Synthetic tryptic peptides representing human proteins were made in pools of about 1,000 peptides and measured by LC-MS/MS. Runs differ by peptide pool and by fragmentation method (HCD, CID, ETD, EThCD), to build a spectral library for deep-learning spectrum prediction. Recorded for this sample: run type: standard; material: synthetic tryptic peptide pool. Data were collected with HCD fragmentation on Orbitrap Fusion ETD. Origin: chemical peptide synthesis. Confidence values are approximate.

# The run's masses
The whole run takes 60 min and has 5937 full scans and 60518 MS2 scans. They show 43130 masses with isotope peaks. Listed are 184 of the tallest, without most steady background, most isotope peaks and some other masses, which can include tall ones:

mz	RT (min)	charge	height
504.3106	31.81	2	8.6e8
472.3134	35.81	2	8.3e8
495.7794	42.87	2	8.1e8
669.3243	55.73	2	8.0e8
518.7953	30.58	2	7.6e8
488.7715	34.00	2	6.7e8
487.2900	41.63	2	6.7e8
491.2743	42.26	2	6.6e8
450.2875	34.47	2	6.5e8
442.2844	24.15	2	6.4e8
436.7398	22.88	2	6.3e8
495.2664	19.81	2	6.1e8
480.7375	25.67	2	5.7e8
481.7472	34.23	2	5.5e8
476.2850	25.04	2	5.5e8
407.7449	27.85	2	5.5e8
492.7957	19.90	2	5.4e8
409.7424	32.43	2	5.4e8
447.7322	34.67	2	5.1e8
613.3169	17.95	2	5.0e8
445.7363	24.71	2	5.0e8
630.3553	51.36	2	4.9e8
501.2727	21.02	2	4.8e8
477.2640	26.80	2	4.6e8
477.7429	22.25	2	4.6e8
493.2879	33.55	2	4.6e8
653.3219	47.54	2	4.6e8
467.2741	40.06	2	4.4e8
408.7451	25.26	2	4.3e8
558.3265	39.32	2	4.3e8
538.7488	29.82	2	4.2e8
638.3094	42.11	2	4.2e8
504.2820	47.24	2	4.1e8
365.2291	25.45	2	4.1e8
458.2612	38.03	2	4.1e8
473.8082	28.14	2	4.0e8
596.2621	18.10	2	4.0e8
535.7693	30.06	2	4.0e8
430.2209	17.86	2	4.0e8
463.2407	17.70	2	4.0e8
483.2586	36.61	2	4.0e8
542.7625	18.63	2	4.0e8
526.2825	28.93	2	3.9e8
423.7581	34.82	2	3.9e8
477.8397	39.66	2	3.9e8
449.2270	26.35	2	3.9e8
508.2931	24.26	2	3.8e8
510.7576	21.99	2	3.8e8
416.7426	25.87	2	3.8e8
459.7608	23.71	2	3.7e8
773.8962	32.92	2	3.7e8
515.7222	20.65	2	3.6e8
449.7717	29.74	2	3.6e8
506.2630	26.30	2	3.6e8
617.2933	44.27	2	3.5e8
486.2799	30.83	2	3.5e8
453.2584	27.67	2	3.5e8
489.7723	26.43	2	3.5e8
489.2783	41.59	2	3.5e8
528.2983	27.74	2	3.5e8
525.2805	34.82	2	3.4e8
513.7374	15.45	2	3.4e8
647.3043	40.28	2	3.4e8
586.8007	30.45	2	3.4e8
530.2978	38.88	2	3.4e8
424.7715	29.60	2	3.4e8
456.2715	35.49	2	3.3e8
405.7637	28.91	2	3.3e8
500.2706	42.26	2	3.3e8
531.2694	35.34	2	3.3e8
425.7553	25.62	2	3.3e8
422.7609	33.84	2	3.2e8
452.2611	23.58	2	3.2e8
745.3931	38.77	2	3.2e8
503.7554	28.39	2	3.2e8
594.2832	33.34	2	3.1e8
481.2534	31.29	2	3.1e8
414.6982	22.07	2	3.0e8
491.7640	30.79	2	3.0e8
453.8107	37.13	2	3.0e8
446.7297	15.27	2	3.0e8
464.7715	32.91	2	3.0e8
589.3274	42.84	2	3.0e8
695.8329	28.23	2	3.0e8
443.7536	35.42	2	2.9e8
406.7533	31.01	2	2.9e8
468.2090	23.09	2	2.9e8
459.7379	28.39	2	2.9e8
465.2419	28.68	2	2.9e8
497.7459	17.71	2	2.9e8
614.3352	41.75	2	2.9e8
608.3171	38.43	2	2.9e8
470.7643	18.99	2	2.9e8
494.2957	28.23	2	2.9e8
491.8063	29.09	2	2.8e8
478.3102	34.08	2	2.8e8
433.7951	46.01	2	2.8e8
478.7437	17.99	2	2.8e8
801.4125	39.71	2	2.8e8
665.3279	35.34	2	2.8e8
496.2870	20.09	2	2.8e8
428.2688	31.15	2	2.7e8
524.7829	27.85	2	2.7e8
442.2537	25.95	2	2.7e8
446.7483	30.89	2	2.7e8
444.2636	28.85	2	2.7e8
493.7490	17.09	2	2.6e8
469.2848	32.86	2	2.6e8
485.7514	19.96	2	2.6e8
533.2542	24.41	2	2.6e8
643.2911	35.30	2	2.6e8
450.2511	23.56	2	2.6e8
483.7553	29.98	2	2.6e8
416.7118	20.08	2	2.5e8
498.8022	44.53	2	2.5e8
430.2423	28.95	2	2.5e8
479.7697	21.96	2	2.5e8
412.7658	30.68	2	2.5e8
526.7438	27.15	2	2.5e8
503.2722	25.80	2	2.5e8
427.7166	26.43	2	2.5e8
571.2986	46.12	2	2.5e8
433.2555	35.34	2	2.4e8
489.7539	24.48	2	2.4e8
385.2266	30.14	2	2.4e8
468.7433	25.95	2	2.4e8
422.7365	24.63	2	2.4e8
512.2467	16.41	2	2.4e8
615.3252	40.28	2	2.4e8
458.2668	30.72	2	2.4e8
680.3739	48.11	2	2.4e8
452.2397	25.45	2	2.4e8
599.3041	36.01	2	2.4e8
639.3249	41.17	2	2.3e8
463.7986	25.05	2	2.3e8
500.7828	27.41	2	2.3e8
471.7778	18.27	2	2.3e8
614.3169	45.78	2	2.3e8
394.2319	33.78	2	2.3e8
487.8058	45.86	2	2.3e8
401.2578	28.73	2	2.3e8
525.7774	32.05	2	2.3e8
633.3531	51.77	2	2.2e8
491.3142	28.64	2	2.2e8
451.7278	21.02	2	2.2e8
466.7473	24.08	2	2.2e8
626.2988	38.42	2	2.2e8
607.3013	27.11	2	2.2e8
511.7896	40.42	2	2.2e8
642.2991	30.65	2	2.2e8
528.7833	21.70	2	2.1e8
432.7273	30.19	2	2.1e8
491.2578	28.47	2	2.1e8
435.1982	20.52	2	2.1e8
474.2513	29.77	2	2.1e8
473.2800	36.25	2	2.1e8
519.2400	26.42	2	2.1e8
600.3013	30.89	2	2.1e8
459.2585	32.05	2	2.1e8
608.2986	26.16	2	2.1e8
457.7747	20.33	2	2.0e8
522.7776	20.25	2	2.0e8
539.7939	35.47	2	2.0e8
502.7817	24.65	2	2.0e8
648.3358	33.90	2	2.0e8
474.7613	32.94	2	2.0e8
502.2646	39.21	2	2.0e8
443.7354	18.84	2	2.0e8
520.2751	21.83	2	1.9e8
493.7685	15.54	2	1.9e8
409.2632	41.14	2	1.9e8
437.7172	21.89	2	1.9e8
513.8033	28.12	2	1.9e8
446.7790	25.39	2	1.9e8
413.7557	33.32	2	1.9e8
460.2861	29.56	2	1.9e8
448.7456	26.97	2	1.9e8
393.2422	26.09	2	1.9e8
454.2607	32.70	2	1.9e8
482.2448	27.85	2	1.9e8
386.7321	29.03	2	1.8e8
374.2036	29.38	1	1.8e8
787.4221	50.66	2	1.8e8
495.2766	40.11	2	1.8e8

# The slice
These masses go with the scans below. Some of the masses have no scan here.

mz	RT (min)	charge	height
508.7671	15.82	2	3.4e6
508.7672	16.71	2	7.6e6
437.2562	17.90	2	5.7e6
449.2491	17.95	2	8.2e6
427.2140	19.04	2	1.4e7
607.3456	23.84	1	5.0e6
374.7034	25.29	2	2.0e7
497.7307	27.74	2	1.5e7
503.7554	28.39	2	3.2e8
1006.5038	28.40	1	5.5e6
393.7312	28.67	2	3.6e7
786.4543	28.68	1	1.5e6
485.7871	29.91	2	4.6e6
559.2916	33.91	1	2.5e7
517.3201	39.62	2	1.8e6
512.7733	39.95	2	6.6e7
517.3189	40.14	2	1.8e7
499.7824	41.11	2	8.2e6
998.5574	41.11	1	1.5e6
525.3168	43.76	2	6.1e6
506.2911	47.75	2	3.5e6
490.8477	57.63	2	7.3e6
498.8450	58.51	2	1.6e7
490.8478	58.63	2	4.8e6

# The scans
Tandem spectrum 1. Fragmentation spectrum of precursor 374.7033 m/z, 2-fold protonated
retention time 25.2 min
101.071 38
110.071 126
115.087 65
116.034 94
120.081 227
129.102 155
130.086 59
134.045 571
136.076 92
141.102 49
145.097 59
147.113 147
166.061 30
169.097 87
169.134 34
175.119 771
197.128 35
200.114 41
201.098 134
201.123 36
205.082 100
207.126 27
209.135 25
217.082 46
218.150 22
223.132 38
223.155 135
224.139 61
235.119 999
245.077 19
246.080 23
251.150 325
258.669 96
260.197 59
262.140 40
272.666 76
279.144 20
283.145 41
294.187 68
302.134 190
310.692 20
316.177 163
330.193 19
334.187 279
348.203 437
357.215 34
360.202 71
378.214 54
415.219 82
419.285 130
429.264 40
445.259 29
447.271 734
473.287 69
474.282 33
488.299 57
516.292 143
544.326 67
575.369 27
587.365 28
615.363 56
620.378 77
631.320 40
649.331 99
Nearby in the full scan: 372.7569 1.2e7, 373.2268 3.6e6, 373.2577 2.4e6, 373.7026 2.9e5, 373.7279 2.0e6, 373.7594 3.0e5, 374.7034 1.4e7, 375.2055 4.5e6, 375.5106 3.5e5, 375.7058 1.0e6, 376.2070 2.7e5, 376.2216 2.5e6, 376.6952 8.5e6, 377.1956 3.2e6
Proposed peptides:
1. VPHLPAD (99%)
Assigned peaks:
  110.07 immonium H
  116.03 y1-H2O
  134.05 y1
  169.13 a2
  197.13 b2
  205.08 y2
  224.14 b4++
  272.67 b5++
  302.13 y3
  316.18 b3-H2O
  334.19 b3
  348.20 int. PHL
  415.22 y4
  429.26 b4-H2O
  445.26 int. PHLP
  447.27 b4
  516.29 int. PHLPA
  544.33 b5
  587.37 a6
  615.36 b6
  631.32 y6-H2O
  649.33 y6

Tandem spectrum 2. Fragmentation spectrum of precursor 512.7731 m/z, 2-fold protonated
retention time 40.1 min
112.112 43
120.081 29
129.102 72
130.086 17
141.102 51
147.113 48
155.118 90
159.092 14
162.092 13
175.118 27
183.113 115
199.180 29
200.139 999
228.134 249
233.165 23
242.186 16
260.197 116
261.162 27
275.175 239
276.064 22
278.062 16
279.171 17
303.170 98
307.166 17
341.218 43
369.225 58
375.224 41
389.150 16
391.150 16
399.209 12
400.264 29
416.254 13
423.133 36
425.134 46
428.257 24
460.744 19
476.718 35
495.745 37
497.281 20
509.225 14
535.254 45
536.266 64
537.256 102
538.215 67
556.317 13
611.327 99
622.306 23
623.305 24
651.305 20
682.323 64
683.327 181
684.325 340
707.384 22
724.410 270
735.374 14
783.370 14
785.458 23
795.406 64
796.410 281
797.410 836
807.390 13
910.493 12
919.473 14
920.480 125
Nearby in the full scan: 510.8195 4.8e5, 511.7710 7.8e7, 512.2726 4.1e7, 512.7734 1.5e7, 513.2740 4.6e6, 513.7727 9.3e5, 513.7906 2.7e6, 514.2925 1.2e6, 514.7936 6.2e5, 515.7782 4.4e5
Proposed peptides:
1. NIIFC(cam)DLK selected as M+2 (99%)
Assigned peaks:
  120.08 immonium F
  129.10 y1-H2O
  130.09 y1-NH3
  147.11 y1
  200.14 a2
  228.13 b2
  242.19 y2-H2O
  260.20 y2
  341.22 b3
  375.22 y3
  389.15 int. C(cam)DL
  423.13 int. FC(cam)D
  535.25 y4
  682.32 y5
  683.33 y5 M+1
  684.33 y5 M+2
  795.41 y6
  796.41 y6 M+1
  797.41 y6 M+2

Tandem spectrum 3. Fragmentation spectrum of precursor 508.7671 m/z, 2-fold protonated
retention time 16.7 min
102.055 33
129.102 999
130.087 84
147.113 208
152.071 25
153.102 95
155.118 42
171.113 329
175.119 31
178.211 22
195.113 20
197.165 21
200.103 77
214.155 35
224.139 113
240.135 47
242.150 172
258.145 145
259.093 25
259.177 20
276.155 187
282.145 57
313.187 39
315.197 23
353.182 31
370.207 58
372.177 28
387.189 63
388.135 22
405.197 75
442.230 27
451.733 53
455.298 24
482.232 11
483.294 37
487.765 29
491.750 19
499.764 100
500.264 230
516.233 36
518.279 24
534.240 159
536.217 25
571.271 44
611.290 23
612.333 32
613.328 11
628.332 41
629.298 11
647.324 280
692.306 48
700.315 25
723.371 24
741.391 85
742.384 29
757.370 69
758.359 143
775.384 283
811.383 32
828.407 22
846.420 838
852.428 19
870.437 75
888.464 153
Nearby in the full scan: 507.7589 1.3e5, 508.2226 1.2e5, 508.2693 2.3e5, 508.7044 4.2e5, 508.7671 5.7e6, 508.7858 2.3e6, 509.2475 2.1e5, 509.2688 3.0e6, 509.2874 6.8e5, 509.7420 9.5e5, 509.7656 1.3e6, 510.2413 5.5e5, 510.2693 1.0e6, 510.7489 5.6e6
Proposed peptides:
1. (ac)-KAQIEEEK (90%)
Assigned peaks:
  102.06 immonium E
  129.10 y1-H2O
  130.09 y1-NH3
  147.11 y1
  171.11 b1
  200.10 int. AQ
  214.16 a2
  224.14 b2-H2O
  242.15 b2
  258.15 y2-H2O
  259.09 int. EE
  276.16 y2
  313.19 int. AQI
  353.18 b3-NH3
  370.21 b3
  372.18 int. IEE
  387.19 y3-H2O
  388.14 int. EEE
  405.20 y3
  442.23 int. AQIE
  455.30 a4
  483.29 b4
  499.76 parent-H2O++
  516.23 y4-H2O
  534.24 y4
  612.33 b5
  647.32 y5
  723.37 b6-H2O
  757.37 y6-H2O
  758.36 y6-NH3
  775.38 y6
  828.41 y7-H2O
  846.42 y7

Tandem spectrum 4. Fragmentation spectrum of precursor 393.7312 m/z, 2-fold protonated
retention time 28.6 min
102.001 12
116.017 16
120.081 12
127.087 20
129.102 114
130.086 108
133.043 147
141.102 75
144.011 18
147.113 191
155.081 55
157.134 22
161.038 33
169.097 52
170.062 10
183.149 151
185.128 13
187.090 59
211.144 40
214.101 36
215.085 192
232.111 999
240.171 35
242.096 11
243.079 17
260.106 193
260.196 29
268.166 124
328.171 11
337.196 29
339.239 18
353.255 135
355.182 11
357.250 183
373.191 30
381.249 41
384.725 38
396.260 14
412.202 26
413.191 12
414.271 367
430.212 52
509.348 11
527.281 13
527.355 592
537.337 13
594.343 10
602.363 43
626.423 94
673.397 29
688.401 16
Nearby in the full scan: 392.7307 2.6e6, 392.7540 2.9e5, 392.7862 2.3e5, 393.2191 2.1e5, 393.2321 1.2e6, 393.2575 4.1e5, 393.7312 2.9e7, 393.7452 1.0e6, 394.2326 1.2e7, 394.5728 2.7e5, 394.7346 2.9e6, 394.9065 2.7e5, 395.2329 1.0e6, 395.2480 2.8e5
Proposed peptides:
1. C(cam)VLGPIK (99%)
Assigned peaks:
  127.09 int. GP-CO
  129.10 y1-H2O
  130.09 y1-NH3
  133.04 a1
  147.11 y1
  155.08 int. GP
  183.15 int. PI-CO
  211.14 int. PI
  232.11 a2
  242.10 b2-H2O
  260.11 b2
  260.20 y2
  268.17 int. LGP
  339.24 y3-H2O
  355.18 b3-H2O
  357.25 y3
  373.19 b3
  381.25 int. LGPI
  384.73 parent-H2O++
  396.26 y4-H2O
  412.20 b4-H2O
  414.27 y4
  430.21 b4
  527.36 y5
  626.42 y6

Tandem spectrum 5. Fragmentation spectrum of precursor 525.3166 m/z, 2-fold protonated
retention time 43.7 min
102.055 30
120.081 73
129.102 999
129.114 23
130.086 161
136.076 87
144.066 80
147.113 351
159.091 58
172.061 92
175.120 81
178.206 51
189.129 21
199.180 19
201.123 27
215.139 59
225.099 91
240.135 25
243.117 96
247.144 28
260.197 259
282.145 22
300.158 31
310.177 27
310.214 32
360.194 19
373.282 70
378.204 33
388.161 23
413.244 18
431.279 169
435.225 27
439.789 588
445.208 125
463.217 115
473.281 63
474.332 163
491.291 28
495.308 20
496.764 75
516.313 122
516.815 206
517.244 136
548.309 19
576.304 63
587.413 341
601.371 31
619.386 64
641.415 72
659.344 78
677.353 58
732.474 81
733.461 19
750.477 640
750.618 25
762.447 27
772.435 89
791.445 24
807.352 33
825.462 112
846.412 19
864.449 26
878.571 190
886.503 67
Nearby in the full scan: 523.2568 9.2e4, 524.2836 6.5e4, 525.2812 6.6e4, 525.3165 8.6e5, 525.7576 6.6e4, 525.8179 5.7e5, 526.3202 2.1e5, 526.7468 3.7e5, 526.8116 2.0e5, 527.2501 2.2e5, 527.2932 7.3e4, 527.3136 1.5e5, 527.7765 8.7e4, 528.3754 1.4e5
Proposed peptides:
1. (ac)-EKYLTILK (90%)
Assigned peaks:
  102.06 immonium E
  129.10 y1-H2O
  130.09 y1-NH3
  136.08 immonium Y
  144.07 a1
  147.11 y1
  172.06 b1
  215.14 int. LT
  260.20 y2
  282.15 b2-H2O
  300.16 b2
  360.19 int. YLT-H2O
  373.28 y3
  378.20 int. YLT
  431.28 y7-NH3++
  435.23 a3
  439.79 y7++
  445.21 b3-H2O
  463.22 b3
  474.33 y4
  516.31 parent-H2O++
  548.31 a4
  576.30 b4
  587.41 y5
  659.34 b5-H2O
  677.35 b5
  750.48 y6
  878.57 y7

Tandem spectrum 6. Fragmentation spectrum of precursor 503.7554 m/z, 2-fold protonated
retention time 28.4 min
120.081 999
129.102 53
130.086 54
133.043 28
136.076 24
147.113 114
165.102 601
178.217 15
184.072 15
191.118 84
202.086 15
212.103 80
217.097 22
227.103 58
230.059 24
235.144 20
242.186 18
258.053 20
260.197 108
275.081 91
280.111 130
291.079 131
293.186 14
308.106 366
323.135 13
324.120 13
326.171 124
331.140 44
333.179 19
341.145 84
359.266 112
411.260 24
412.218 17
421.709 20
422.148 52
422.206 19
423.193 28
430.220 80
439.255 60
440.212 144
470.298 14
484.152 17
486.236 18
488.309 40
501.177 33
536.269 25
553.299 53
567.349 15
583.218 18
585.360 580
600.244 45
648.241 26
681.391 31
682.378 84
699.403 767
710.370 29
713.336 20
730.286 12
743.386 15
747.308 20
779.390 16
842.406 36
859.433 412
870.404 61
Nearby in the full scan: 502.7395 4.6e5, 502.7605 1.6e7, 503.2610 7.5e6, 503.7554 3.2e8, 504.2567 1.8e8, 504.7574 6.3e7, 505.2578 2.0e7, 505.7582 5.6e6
Proposed peptides:
1. FC(cam)NPEVLK (99%)
Assigned peaks:
  120.08 immonium F
  129.10 y1-H2O
  130.09 y1-NH3
  133.04 immonium C(cam)
  147.11 y1
  212.10 int. NP
  227.10 int. PE
  242.19 y2-H2O
  260.20 y2
  275.08 int. C(cam)N
  280.11 a2
  293.19 y5++
  308.11 b2
  323.14 int. NPE-H2O
  326.17 int. PEV
  341.15 int. NPE
  359.27 y3
  421.71 y7-NH3++
  422.15 b3
  430.22 y7++
  439.26 int. PEVL
  440.21 int. NPEV
  470.30 y4-H2O
  488.31 y4
  501.18 int. C(cam)NPE
  567.35 y5-H2O
  585.36 y5
  648.24 b5
  681.39 y6-H2O
  682.38 y6-NH3
  699.40 y6
  730.29 b6-NH3
  747.31 b6
  842.41 y7-NH3
  859.43 y7

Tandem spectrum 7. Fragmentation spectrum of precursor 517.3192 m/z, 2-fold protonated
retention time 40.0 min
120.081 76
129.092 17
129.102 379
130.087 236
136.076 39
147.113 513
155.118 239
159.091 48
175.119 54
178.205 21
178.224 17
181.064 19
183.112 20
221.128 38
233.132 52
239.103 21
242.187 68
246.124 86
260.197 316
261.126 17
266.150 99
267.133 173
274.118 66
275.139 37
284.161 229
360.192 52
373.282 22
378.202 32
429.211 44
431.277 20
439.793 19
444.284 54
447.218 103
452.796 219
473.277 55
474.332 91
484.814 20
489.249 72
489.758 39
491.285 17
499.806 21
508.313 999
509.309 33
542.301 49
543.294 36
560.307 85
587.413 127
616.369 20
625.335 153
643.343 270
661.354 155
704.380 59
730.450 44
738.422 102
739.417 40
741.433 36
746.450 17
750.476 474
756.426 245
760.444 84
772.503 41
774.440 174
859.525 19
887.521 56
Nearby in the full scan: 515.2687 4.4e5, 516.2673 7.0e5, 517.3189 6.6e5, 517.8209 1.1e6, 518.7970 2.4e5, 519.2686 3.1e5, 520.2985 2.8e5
Against scan 5, this peptide measures about 15.99 Da lighter. Recurring here: that scan's y1, y2, y3, y4, y5, y6 and y7++. Shifted by that mass: that scan's b2 to 284.16, b3 to 447.22, b4 to 560.31, b5 to 661.35.
Proposed peptides:
1. (+26)-EKYLTILK (90%)
Assigned peaks:
  129.10 y1-H2O
  130.09 y1-NH3
  136.08 immonium Y
  147.11 y1
  242.19 y2-H2O
  260.20 y2
  266.15 b2-H2O
  267.13 b2-NH3
  284.16 b2
  360.19 int. YLT-H2O
  373.28 y3
  378.20 int. YLT
  429.21 b3-H2O
  431.28 y7-NH3++
  439.79 y7++
  447.22 b3
  474.33 y4
  491.29 int. YLTI
  508.31 parent-H2O++
  542.30 b4-H2O
  560.31 b4
  587.41 y5
  643.34 b5-H2O
  661.35 b5
  746.45 a6
  750.48 y6
  756.43 b6-H2O
  774.44 b6
  859.53 a7
  887.52 b7

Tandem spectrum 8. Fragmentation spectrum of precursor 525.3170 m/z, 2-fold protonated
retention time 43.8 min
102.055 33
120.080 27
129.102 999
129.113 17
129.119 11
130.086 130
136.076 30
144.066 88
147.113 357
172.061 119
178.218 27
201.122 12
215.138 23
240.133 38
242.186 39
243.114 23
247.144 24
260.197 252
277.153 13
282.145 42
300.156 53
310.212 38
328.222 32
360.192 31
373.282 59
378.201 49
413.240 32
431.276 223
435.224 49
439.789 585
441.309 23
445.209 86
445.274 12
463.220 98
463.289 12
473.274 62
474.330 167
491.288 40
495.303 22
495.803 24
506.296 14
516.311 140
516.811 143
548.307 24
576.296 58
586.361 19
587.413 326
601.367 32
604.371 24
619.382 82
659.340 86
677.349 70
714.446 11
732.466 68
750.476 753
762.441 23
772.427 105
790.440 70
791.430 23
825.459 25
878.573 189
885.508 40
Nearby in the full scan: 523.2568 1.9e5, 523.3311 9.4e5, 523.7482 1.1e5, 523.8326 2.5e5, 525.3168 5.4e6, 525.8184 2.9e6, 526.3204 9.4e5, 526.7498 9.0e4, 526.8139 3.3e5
Same precursor as scan 5 and at about the same time. Recurring here: scan 5's y1, y2, y3, y4, y5, y6, y7 and y7++.
Proposed peptides:
1. (ac)-EKYLTILK (90%)
Assigned peaks:
  102.06 immonium E
  129.10 y1-H2O
  130.09 y1-NH3
  136.08 immonium Y
  144.07 a1
  147.11 y1
  172.06 b1
  215.14 int. LT
  242.19 y2-H2O
  260.20 y2
  277.15 int. YL
  282.15 b2-H2O
  300.16 b2
  310.21 int. LTI-H2O
  328.22 int. LTI
  360.19 int. YLT-H2O
  373.28 y3
  378.20 int. YLT
  431.28 y7-NH3++
  435.22 a3
  439.79 y7++
  441.31 int. LTIL
  445.21 b3-H2O
  463.22 b3
  474.33 y4
  491.29 int. YLTI
  506.30 int. KYLT
  516.31 parent-H2O++
  516.81 parent-H2O++ M+1
  587.41 y5
  659.34 b5-H2O
  677.35 b5
  732.47 y6-H2O
  750.48 y6
  762.44 a6
  772.43 b6-H2O
  790.44 b6
  878.57 y7
  885.51 b7-H2O

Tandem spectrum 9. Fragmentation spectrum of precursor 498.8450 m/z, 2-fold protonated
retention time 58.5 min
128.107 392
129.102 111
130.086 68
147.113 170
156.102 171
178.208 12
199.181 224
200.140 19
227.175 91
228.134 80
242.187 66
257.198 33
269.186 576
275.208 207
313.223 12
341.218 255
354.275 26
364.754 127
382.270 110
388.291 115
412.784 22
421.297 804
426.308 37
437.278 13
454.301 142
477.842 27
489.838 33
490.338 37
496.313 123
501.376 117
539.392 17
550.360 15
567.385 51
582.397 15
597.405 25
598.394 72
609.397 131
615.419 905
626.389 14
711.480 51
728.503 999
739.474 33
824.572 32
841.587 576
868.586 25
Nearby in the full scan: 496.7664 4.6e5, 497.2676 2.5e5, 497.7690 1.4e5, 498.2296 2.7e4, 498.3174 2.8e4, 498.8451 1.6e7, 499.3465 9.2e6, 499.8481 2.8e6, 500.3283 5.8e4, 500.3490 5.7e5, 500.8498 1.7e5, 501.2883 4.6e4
Proposed peptides:
1. (ac)-LLINLLKK (90%)
Assigned peaks:
  128.11 a1
  129.10 y1-H2O
  130.09 y1-NH3
  147.11 y1
  156.10 b1
  199.18 int. LI-CO
  200.14 int. IN-CO
  227.18 int. LI
  228.13 int. IN
  242.19 int. LK
  257.20 y2-H2O
  269.19 b2
  275.21 y2
  341.22 int. LIN
  354.28 a3
  364.75 y6++
  382.27 b3
  388.29 y3
  412.78 y7-NH3++
  421.30 y7++
  454.30 int. LINL
  489.84 parent-H2O++
  490.34 parent-H2O++ M+1
  496.31 b4
  501.38 y4
  598.39 y5-NH3
  609.40 b5
  615.42 y5
  711.48 y6-NH3
  728.50 y6
  841.59 y7

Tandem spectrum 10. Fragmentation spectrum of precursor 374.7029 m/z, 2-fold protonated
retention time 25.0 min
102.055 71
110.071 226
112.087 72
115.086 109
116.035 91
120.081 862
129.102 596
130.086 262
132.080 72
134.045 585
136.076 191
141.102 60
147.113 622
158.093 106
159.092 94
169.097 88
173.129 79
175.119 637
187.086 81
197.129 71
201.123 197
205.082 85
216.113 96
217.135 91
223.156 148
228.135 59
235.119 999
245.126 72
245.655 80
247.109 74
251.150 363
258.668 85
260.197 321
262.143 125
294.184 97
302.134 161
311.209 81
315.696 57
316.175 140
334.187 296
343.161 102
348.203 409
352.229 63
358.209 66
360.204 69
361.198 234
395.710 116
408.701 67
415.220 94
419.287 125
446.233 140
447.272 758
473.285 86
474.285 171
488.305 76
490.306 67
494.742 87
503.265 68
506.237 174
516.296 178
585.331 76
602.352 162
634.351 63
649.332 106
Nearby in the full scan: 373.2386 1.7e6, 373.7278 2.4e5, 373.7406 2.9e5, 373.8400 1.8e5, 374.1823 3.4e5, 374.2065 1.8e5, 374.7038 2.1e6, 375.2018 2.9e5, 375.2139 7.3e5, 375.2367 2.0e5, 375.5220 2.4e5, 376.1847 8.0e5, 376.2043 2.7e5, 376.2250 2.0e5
Same precursor as scan 1 and at about the same time. The peaks in common include scan 1's b2, b3, b4, y1, y2, y3, y4 and y6.
Proposed peptides:
1. VPHLPAD (99%)
Assigned peaks:
  110.07 immonium H
  116.04 y1-H2O
  134.05 y1
  197.13 b2
  205.08 y2
  302.13 y3
  316.18 b3-H2O
  334.19 b3
  348.20 int. PHL
  415.22 y4
  447.27 b4
  516.30 int. PHLPA
  649.33 y6

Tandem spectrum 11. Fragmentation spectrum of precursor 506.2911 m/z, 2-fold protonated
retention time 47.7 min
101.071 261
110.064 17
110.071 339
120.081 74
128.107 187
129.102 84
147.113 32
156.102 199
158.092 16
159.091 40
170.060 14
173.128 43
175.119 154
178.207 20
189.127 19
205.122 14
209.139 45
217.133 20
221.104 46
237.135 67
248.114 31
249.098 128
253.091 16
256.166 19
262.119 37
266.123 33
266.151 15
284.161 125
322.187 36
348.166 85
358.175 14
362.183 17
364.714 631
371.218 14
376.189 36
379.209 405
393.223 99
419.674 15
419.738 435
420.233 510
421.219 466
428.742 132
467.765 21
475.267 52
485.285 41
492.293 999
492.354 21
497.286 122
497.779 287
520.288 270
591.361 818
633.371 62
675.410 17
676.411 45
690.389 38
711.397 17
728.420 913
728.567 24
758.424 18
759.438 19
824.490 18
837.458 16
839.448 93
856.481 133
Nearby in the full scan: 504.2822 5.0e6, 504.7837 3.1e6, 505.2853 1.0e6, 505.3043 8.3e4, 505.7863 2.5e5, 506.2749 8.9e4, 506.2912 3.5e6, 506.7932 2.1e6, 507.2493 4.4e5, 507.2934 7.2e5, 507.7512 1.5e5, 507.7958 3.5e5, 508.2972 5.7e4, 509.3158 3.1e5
Proposed peptides:
1. (ac)-LQHVLGFR (90%)
Assigned peaks:
  101.07 immonium Q
  110.07 immonium H
  120.08 immonium F
  128.11 a1
  156.10 b1
  158.09 y1-NH3
  175.12 y1
  209.14 int. HV-CO
  237.14 int. HV
  256.17 a2
  266.12 int. QH
  266.15 b2-H2O
  284.16 b2
  322.19 y2
  362.18 y3-NH3
  364.71 y6++
  379.21 y3
  393.22 a3
  420.23 y7-NH3++
  421.22 b3
  428.74 y7++
  475.27 y4-NH3
  492.29 y4
  497.29 parent-H2O++
  497.78 parent-NH3++
  520.29 b4
  591.36 y5
  633.37 b5
  690.39 b6
  711.40 y6-NH3
  728.42 y6
  837.46 b7
  839.45 y7-NH3
  856.48 y7

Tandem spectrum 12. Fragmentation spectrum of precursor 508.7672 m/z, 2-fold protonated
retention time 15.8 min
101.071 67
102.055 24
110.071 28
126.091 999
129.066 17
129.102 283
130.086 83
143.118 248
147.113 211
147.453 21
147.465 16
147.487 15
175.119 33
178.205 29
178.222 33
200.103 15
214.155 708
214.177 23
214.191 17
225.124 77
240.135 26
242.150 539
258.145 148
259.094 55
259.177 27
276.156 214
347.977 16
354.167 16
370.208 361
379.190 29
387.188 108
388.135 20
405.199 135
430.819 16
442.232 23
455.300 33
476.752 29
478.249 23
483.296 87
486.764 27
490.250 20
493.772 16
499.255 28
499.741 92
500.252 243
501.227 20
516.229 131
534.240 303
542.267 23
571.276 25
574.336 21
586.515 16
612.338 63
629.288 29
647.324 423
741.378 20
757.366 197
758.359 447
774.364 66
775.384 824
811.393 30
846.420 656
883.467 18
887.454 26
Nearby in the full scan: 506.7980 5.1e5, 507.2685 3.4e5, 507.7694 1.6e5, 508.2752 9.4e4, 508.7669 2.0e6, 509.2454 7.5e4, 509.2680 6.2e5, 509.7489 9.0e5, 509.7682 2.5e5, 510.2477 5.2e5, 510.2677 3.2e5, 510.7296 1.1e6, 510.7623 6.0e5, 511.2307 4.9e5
Same precursor as scan 3. The peaks in common include scan 3's b5, y1, y2, y3, y4, y5, y6 and y7.
Proposed peptides:
1. (ac)-KAQIEEEK (60%)
2. K(ac)AQIEEEK (25%)
The fragments leave the site open.
Assigned peaks (top candidate):
  101.07 immonium Q
  102.06 immonium E
  129.10 y1-H2O
  130.09 y1-NH3
  143.12 a1
  147.11 y1
  200.10 int. AQ
  214.16 a2
  225.12 b2-NH3
  242.15 b2
  258.15 y2-H2O
  259.09 int. EE
  276.16 y2
  370.21 b3
  379.19 y6-H2O++
  387.19 y3-H2O
  388.14 int. EEE
  405.20 y3
  442.23 int. AQIE
  455.30 a4
  483.30 b4
  500.25 parent-NH3++
  516.23 y4-H2O
  534.24 y4
  612.34 b5
  647.32 y5
  741.38 b6
  757.37 y6-H2O
  758.36 y6-NH3
  775.38 y6
  846.42 y7

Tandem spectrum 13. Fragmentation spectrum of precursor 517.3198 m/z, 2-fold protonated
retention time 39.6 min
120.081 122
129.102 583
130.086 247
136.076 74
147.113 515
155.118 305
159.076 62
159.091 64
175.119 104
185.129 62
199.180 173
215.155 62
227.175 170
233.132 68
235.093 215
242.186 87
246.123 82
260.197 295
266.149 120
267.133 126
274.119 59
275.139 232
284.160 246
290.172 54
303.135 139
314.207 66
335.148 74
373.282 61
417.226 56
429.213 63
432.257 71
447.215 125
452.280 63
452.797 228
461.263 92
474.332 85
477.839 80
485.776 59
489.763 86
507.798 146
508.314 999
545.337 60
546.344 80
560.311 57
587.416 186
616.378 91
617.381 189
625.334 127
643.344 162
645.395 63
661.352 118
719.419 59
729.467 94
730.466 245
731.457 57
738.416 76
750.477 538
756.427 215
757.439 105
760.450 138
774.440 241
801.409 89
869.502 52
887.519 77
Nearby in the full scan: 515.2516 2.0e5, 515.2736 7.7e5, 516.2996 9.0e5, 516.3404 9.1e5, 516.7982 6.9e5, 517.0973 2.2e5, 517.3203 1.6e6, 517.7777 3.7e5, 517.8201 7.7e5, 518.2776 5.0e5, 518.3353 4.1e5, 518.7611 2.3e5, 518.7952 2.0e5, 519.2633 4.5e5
The same precursor as scan 7 and at about the same time. Recurring here: that scan's b6, b7, y1, y2, y3, y4, y5 and y6.
Proposed peptides:
1. (+26)-EKYLTILK (90%)
Assigned peaks:
  129.10 y1-H2O
  130.09 y1-NH3
  136.08 immonium Y
  147.11 y1
  199.18 int. IL-CO
  227.18 int. IL
  242.19 y2-H2O
  260.20 y2
  266.15 b2-H2O
  267.13 b2-NH3
  284.16 b2
  373.28 y3
  429.21 b3-H2O
  447.22 b3
  474.33 y4
  508.31 parent-H2O++
  560.31 b4
  587.42 y5
  643.34 b5-H2O
  661.35 b5
  750.48 y6
  756.43 b6-H2O
  774.44 b6
  869.50 b7-H2O
  887.52 b7

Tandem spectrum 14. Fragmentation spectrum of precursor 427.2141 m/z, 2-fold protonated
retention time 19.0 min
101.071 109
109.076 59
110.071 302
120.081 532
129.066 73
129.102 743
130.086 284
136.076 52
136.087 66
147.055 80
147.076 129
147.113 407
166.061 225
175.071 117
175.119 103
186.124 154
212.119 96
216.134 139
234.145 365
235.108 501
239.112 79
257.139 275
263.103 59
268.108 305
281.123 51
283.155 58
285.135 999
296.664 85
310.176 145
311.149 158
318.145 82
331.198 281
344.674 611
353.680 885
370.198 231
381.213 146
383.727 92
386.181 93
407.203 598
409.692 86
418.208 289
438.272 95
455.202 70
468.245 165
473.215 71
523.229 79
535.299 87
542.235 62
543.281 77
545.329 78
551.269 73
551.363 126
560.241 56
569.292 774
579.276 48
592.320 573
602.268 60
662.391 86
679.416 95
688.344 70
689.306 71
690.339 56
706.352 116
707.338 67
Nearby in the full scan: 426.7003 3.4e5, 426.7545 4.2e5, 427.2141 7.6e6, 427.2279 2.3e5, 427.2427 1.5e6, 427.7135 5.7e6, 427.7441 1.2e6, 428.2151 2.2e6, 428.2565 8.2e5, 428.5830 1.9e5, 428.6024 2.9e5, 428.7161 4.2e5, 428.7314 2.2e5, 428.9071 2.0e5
Proposed peptides:
1. FHTSFSK (99%)
Assigned peaks:
  110.07 immonium H
  120.08 immonium F
  129.10 y1-H2O
  130.09 y1-NH3
  147.11 y1
  216.13 y2-H2O
  234.15 y2
  235.11 int. SF
  239.11 int. HT
  257.14 a2
  285.14 b2
  344.67 y6-H2O++
  353.68 y6++
  381.21 y3
  386.18 b3
  418.21 parent-H2O++
  455.20 b4-H2O
  468.25 y4
  473.22 b4
  569.29 y5
  602.27 b5-H2O
  688.34 y6-H2O
  689.31 b6-H2O
  706.35 y6

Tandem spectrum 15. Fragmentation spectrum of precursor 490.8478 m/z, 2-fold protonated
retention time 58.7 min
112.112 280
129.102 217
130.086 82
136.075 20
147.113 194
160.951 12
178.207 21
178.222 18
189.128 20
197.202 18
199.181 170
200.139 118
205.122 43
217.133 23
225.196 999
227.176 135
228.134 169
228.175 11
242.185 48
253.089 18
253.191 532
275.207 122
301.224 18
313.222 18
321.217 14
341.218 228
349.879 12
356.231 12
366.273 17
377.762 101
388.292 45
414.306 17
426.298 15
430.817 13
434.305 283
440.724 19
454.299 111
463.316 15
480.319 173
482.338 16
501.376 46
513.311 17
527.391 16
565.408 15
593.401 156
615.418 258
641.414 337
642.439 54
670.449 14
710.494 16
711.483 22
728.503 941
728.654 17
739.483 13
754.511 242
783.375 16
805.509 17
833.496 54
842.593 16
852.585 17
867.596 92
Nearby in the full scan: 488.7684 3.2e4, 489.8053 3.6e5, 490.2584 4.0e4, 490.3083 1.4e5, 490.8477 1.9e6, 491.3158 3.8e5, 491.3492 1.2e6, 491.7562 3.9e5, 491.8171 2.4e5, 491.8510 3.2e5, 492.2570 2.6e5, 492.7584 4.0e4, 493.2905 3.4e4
Proposed peptides: no confident match

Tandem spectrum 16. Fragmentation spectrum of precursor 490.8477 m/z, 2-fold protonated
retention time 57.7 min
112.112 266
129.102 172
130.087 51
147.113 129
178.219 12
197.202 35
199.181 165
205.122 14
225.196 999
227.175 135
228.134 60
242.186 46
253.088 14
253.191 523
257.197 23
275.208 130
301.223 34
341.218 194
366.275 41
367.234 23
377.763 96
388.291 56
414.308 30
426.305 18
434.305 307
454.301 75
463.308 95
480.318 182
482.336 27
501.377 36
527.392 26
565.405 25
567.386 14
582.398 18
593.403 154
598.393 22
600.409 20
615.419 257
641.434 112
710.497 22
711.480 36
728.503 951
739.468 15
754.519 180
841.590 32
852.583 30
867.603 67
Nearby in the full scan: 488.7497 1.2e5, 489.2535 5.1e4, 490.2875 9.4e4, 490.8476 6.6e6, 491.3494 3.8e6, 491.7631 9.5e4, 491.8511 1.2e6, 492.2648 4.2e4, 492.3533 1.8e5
Proposed peptides: unidentified

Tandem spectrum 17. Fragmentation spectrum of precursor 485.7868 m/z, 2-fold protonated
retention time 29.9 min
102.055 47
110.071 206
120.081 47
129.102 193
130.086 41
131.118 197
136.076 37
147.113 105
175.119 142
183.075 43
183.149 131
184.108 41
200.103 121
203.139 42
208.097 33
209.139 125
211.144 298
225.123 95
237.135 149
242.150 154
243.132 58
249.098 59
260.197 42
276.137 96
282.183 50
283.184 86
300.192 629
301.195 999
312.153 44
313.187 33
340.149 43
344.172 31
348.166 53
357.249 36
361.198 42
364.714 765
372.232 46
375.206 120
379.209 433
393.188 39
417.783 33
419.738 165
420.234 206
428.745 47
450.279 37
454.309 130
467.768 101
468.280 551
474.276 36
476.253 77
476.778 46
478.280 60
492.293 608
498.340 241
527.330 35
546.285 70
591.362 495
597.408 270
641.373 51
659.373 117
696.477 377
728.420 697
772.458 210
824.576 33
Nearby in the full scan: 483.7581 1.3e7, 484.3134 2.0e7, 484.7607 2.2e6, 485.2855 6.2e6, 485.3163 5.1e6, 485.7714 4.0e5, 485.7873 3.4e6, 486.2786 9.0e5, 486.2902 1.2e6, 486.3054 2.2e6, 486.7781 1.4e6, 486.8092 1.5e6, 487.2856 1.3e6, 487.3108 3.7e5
Proposed peptides:
1. LQHVLGFR selected as M+1 (99%)
Assigned peaks:
  110.07 immonium H
  120.08 immonium F
  175.12 y1
  225.12 b2-NH3
  242.15 b2
  361.20 b3-H2O
  364.71 y6++
  379.21 b3
  420.23 y7-NH3++
  428.75 y7++
  450.28 a4
  478.28 b4
  492.29 y4
  591.36 b5
  728.42 y6

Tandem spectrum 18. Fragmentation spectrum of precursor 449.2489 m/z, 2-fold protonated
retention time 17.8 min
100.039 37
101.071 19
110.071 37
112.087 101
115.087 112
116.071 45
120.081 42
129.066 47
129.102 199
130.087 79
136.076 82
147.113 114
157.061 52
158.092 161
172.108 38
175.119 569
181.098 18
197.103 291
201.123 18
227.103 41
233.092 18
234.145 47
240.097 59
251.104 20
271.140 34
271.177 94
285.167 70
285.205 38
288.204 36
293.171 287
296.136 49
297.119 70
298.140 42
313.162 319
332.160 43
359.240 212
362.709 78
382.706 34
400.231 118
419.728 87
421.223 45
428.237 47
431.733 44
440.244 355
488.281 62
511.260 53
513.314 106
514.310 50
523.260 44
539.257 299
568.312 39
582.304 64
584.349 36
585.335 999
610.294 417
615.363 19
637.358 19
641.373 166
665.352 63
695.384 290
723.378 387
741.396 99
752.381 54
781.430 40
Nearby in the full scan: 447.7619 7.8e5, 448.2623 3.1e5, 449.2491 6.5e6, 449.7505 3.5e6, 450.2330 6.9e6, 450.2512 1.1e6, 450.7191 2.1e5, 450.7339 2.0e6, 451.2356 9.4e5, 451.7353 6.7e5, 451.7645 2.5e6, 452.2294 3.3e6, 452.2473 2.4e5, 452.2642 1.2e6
Proposed peptides:
1. (ac)-GGRPEALR (90%)
Assigned peaks:
  100.04 b1
  112.09 immonium R-NH3
  129.07 a2
  157.06 b2
  158.09 y1-NH3
  175.12 y1
  227.10 int. PE
  271.18 y2-NH3
  285.17 a3
  288.20 y2
  293.17 y5++
  296.14 b3-NH3
  298.14 int. PEA
  313.16 b3
  359.24 y3
  362.71 y6-NH3++
  440.24 parent-H2O++
  488.28 y4
  511.26 a5
  539.26 b5
  568.31 y5-NH3
  585.34 y5
  610.29 b6
  695.38 a7
  723.38 b7
  781.43 y7-NH3

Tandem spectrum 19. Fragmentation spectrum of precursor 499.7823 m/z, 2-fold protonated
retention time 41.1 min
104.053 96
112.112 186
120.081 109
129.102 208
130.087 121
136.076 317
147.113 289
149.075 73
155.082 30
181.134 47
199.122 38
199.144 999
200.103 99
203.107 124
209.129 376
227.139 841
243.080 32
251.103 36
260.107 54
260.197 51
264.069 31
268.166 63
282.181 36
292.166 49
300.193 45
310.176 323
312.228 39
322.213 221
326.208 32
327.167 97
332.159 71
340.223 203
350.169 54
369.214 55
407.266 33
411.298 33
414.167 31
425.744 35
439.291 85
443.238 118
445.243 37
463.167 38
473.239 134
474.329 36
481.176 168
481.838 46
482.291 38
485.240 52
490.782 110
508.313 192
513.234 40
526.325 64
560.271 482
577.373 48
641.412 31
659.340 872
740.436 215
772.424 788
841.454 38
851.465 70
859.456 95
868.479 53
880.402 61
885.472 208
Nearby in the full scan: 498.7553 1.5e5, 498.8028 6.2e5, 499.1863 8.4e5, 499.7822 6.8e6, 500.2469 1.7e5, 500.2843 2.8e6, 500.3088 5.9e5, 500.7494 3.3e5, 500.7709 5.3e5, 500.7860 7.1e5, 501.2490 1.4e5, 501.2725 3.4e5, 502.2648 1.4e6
Proposed peptides:
1. (+26)-LSIVSYYK (85%)
Assigned peaks:
  112.11 a1
  129.10 y1-H2O
  130.09 y1-NH3
  136.08 immonium Y
  147.11 y1
  199.14 a2
  209.13 b2-H2O
  227.14 b2
  251.10 int. SY
  282.18 int. SIV-H2O
  292.17 y2-H2O
  300.19 int. SIV
  310.18 y2
  312.23 a3
  322.21 b3-H2O
  332.16 int. VSY-H2O
  340.22 b3
  350.17 int. VSY
  411.30 a4
  414.17 int. SYY
  439.29 b4
  473.24 y3
  508.31 b5-H2O
  513.23 int. VSYY
  526.33 b5
  560.27 y4
  659.34 y5
  772.42 y6
  859.46 y7

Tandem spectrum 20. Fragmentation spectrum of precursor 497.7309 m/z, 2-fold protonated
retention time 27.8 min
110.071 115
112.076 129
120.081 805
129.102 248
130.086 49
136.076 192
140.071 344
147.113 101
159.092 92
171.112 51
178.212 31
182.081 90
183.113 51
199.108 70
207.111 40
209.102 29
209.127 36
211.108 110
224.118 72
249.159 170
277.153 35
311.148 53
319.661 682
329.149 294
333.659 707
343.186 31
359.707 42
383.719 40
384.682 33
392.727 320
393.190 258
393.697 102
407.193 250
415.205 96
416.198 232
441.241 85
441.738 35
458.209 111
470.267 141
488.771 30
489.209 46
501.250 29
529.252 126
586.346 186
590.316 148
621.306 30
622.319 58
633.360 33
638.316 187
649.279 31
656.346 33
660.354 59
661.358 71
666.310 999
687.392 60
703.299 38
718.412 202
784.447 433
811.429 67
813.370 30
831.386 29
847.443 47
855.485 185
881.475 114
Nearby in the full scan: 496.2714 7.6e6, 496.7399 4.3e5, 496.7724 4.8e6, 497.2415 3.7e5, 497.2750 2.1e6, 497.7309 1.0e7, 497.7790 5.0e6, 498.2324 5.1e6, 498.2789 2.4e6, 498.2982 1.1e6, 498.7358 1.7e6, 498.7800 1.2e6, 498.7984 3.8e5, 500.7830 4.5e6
Proposed peptides:
1. WRDAHFY (90%)
Assigned peaks:
  110.07 immonium H
  120.08 immonium F
  136.08 immonium Y
  159.09 immonium W
  182.08 y1
  209.10 int. AH
  329.15 y2
  333.66 b5++
  343.19 b2
  407.19 b6++
  458.21 b3
  529.25 b4
  638.32 a5
  649.28 b5-NH3
  666.31 b5

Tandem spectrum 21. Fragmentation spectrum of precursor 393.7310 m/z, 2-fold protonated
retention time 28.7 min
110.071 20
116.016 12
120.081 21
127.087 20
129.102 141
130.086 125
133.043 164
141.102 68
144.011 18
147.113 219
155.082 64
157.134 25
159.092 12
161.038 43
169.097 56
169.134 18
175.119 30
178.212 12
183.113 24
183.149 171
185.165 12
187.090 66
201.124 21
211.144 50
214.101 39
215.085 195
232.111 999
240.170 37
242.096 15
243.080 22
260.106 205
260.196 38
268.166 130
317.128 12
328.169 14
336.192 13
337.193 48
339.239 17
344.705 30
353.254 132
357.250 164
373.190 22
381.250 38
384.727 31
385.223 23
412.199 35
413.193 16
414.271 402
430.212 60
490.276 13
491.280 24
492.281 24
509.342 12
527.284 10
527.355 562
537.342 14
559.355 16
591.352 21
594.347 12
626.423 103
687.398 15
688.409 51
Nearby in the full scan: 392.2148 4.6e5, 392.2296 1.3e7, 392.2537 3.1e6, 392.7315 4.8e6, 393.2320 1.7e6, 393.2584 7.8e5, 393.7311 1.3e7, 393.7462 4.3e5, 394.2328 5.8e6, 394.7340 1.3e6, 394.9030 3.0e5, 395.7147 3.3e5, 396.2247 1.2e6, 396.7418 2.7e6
Same precursor as scan 4 and at about the same time. The peaks in common include that scan's b3, b4, y1, y2, y3, y4, y5 and y6.
Proposed peptides:
1. C(cam)VLGPIK (99%)
Assigned peaks:
  127.09 int. GP-CO
  129.10 y1-H2O
  130.09 y1-NH3
  133.04 a1
  147.11 y1
  155.08 int. GP
  183.15 int. PI-CO
  211.14 int. PI
  232.11 a2
  242.10 b2-H2O
  260.11 b2
  260.20 y2
  268.17 int. LGP
  339.24 y3-H2O
  357.25 y3
  373.19 b3
  381.25 int. LGPI
  384.73 parent-H2O++
  412.20 b4-H2O
  414.27 y4
  430.21 b4
  527.36 y5
  626.42 y6

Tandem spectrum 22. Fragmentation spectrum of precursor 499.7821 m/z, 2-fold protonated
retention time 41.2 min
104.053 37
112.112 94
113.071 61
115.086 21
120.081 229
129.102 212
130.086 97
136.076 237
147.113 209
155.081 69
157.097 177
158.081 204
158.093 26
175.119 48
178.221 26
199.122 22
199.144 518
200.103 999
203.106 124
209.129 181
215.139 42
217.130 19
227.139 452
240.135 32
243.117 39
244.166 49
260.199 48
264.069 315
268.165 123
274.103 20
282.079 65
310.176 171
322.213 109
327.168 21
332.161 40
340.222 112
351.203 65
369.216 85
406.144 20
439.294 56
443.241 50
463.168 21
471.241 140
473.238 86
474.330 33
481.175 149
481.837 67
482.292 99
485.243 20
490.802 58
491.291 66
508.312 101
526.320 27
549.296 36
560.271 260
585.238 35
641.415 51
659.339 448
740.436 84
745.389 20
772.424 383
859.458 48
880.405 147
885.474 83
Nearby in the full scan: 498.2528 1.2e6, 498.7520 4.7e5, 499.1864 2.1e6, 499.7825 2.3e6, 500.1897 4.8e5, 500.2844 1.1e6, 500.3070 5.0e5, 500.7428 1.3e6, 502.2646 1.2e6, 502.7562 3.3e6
Same precursor as scan 19 and at about the same time. Recurring here: scan 19's b5, y1, y2, y3, y4, y5, y6 and y7.
Proposed peptides:
1. (+26)-LSIVSYYK (75%)
Assigned peaks:
  112.11 a1
  129.10 y1-H2O
  130.09 y1-NH3
  136.08 immonium Y
  147.11 y1
  199.14 a2
  209.13 b2-H2O
  227.14 b2
  310.18 y2
  322.21 b3-H2O
  340.22 b3
  439.29 b4
  473.24 y3
  508.31 b5-H2O
  526.32 b5
  560.27 y4
  659.34 y5
  772.42 y6
  859.46 y7

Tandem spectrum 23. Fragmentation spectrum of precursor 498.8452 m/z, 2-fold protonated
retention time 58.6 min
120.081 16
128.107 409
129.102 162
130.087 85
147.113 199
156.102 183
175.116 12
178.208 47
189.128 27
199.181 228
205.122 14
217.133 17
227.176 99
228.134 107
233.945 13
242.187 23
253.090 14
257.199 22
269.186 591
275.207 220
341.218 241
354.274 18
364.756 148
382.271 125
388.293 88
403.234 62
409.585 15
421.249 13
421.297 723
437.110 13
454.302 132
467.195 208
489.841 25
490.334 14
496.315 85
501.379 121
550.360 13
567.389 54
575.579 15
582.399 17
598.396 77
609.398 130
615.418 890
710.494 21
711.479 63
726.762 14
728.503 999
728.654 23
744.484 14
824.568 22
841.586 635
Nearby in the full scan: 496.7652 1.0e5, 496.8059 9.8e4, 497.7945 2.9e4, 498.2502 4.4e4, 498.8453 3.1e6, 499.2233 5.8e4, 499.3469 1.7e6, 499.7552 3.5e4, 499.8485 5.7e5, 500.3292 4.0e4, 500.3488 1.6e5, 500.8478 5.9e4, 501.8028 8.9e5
The same precursor as scan 9 and at about the same time. The peaks in common include that scan's y2, y3, y4, y5, y6, y6++, y7 and y7++.
Proposed peptides:
1. (ac)-LLINLLKK (85%)
Assigned peaks:
  128.11 a1
  129.10 y1-H2O
  130.09 y1-NH3
  147.11 y1
  156.10 b1
  199.18 int. LI-CO
  227.18 int. LI
  228.13 int. IN
  242.19 int. LK
  257.20 y2-H2O
  269.19 b2
  275.21 y2
  341.22 int. LIN
  354.27 a3
  364.76 y6++
  382.27 b3
  388.29 y3
  421.30 y7++
  454.30 int. LINL
  489.84 parent-H2O++
  490.33 parent-NH3++
  496.32 b4
  501.38 y4
  598.40 y5-NH3
  609.40 b5
  615.42 y5
  711.48 y6-NH3
  728.50 y6
  824.57 y7-NH3
  841.59 y7

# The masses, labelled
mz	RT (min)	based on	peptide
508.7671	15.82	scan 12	(ac)-KAQIEEEK (site uncertain)
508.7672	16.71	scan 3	(ac)-KAQIEEEK
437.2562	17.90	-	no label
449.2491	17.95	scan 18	(ac)-GGRPEALR
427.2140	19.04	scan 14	FHTSFSK
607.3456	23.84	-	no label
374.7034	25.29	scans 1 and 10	VPHLPAD
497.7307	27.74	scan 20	WRDAHFY
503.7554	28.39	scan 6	FC(cam)NPEVLK
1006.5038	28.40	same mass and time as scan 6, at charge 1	FC(cam)NPEVLK
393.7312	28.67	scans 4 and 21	C(cam)VLGPIK
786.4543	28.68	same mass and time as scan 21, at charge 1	C(cam)VLGPIK
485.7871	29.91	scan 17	LQHVLGFR selected as M+1
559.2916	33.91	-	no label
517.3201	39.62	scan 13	(+26)-EKYLTILK
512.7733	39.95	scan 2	NIIFC(cam)DLK selected as M+2
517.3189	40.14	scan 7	(+26)-EKYLTILK
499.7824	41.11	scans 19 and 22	(+26)-LSIVSYYK
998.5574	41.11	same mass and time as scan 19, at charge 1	(+26)-LSIVSYYK
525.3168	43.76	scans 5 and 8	(ac)-EKYLTILK
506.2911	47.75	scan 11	(ac)-LQHVLGFR
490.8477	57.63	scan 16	no label
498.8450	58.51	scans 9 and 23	(ac)-LLINLLKK
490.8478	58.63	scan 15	no label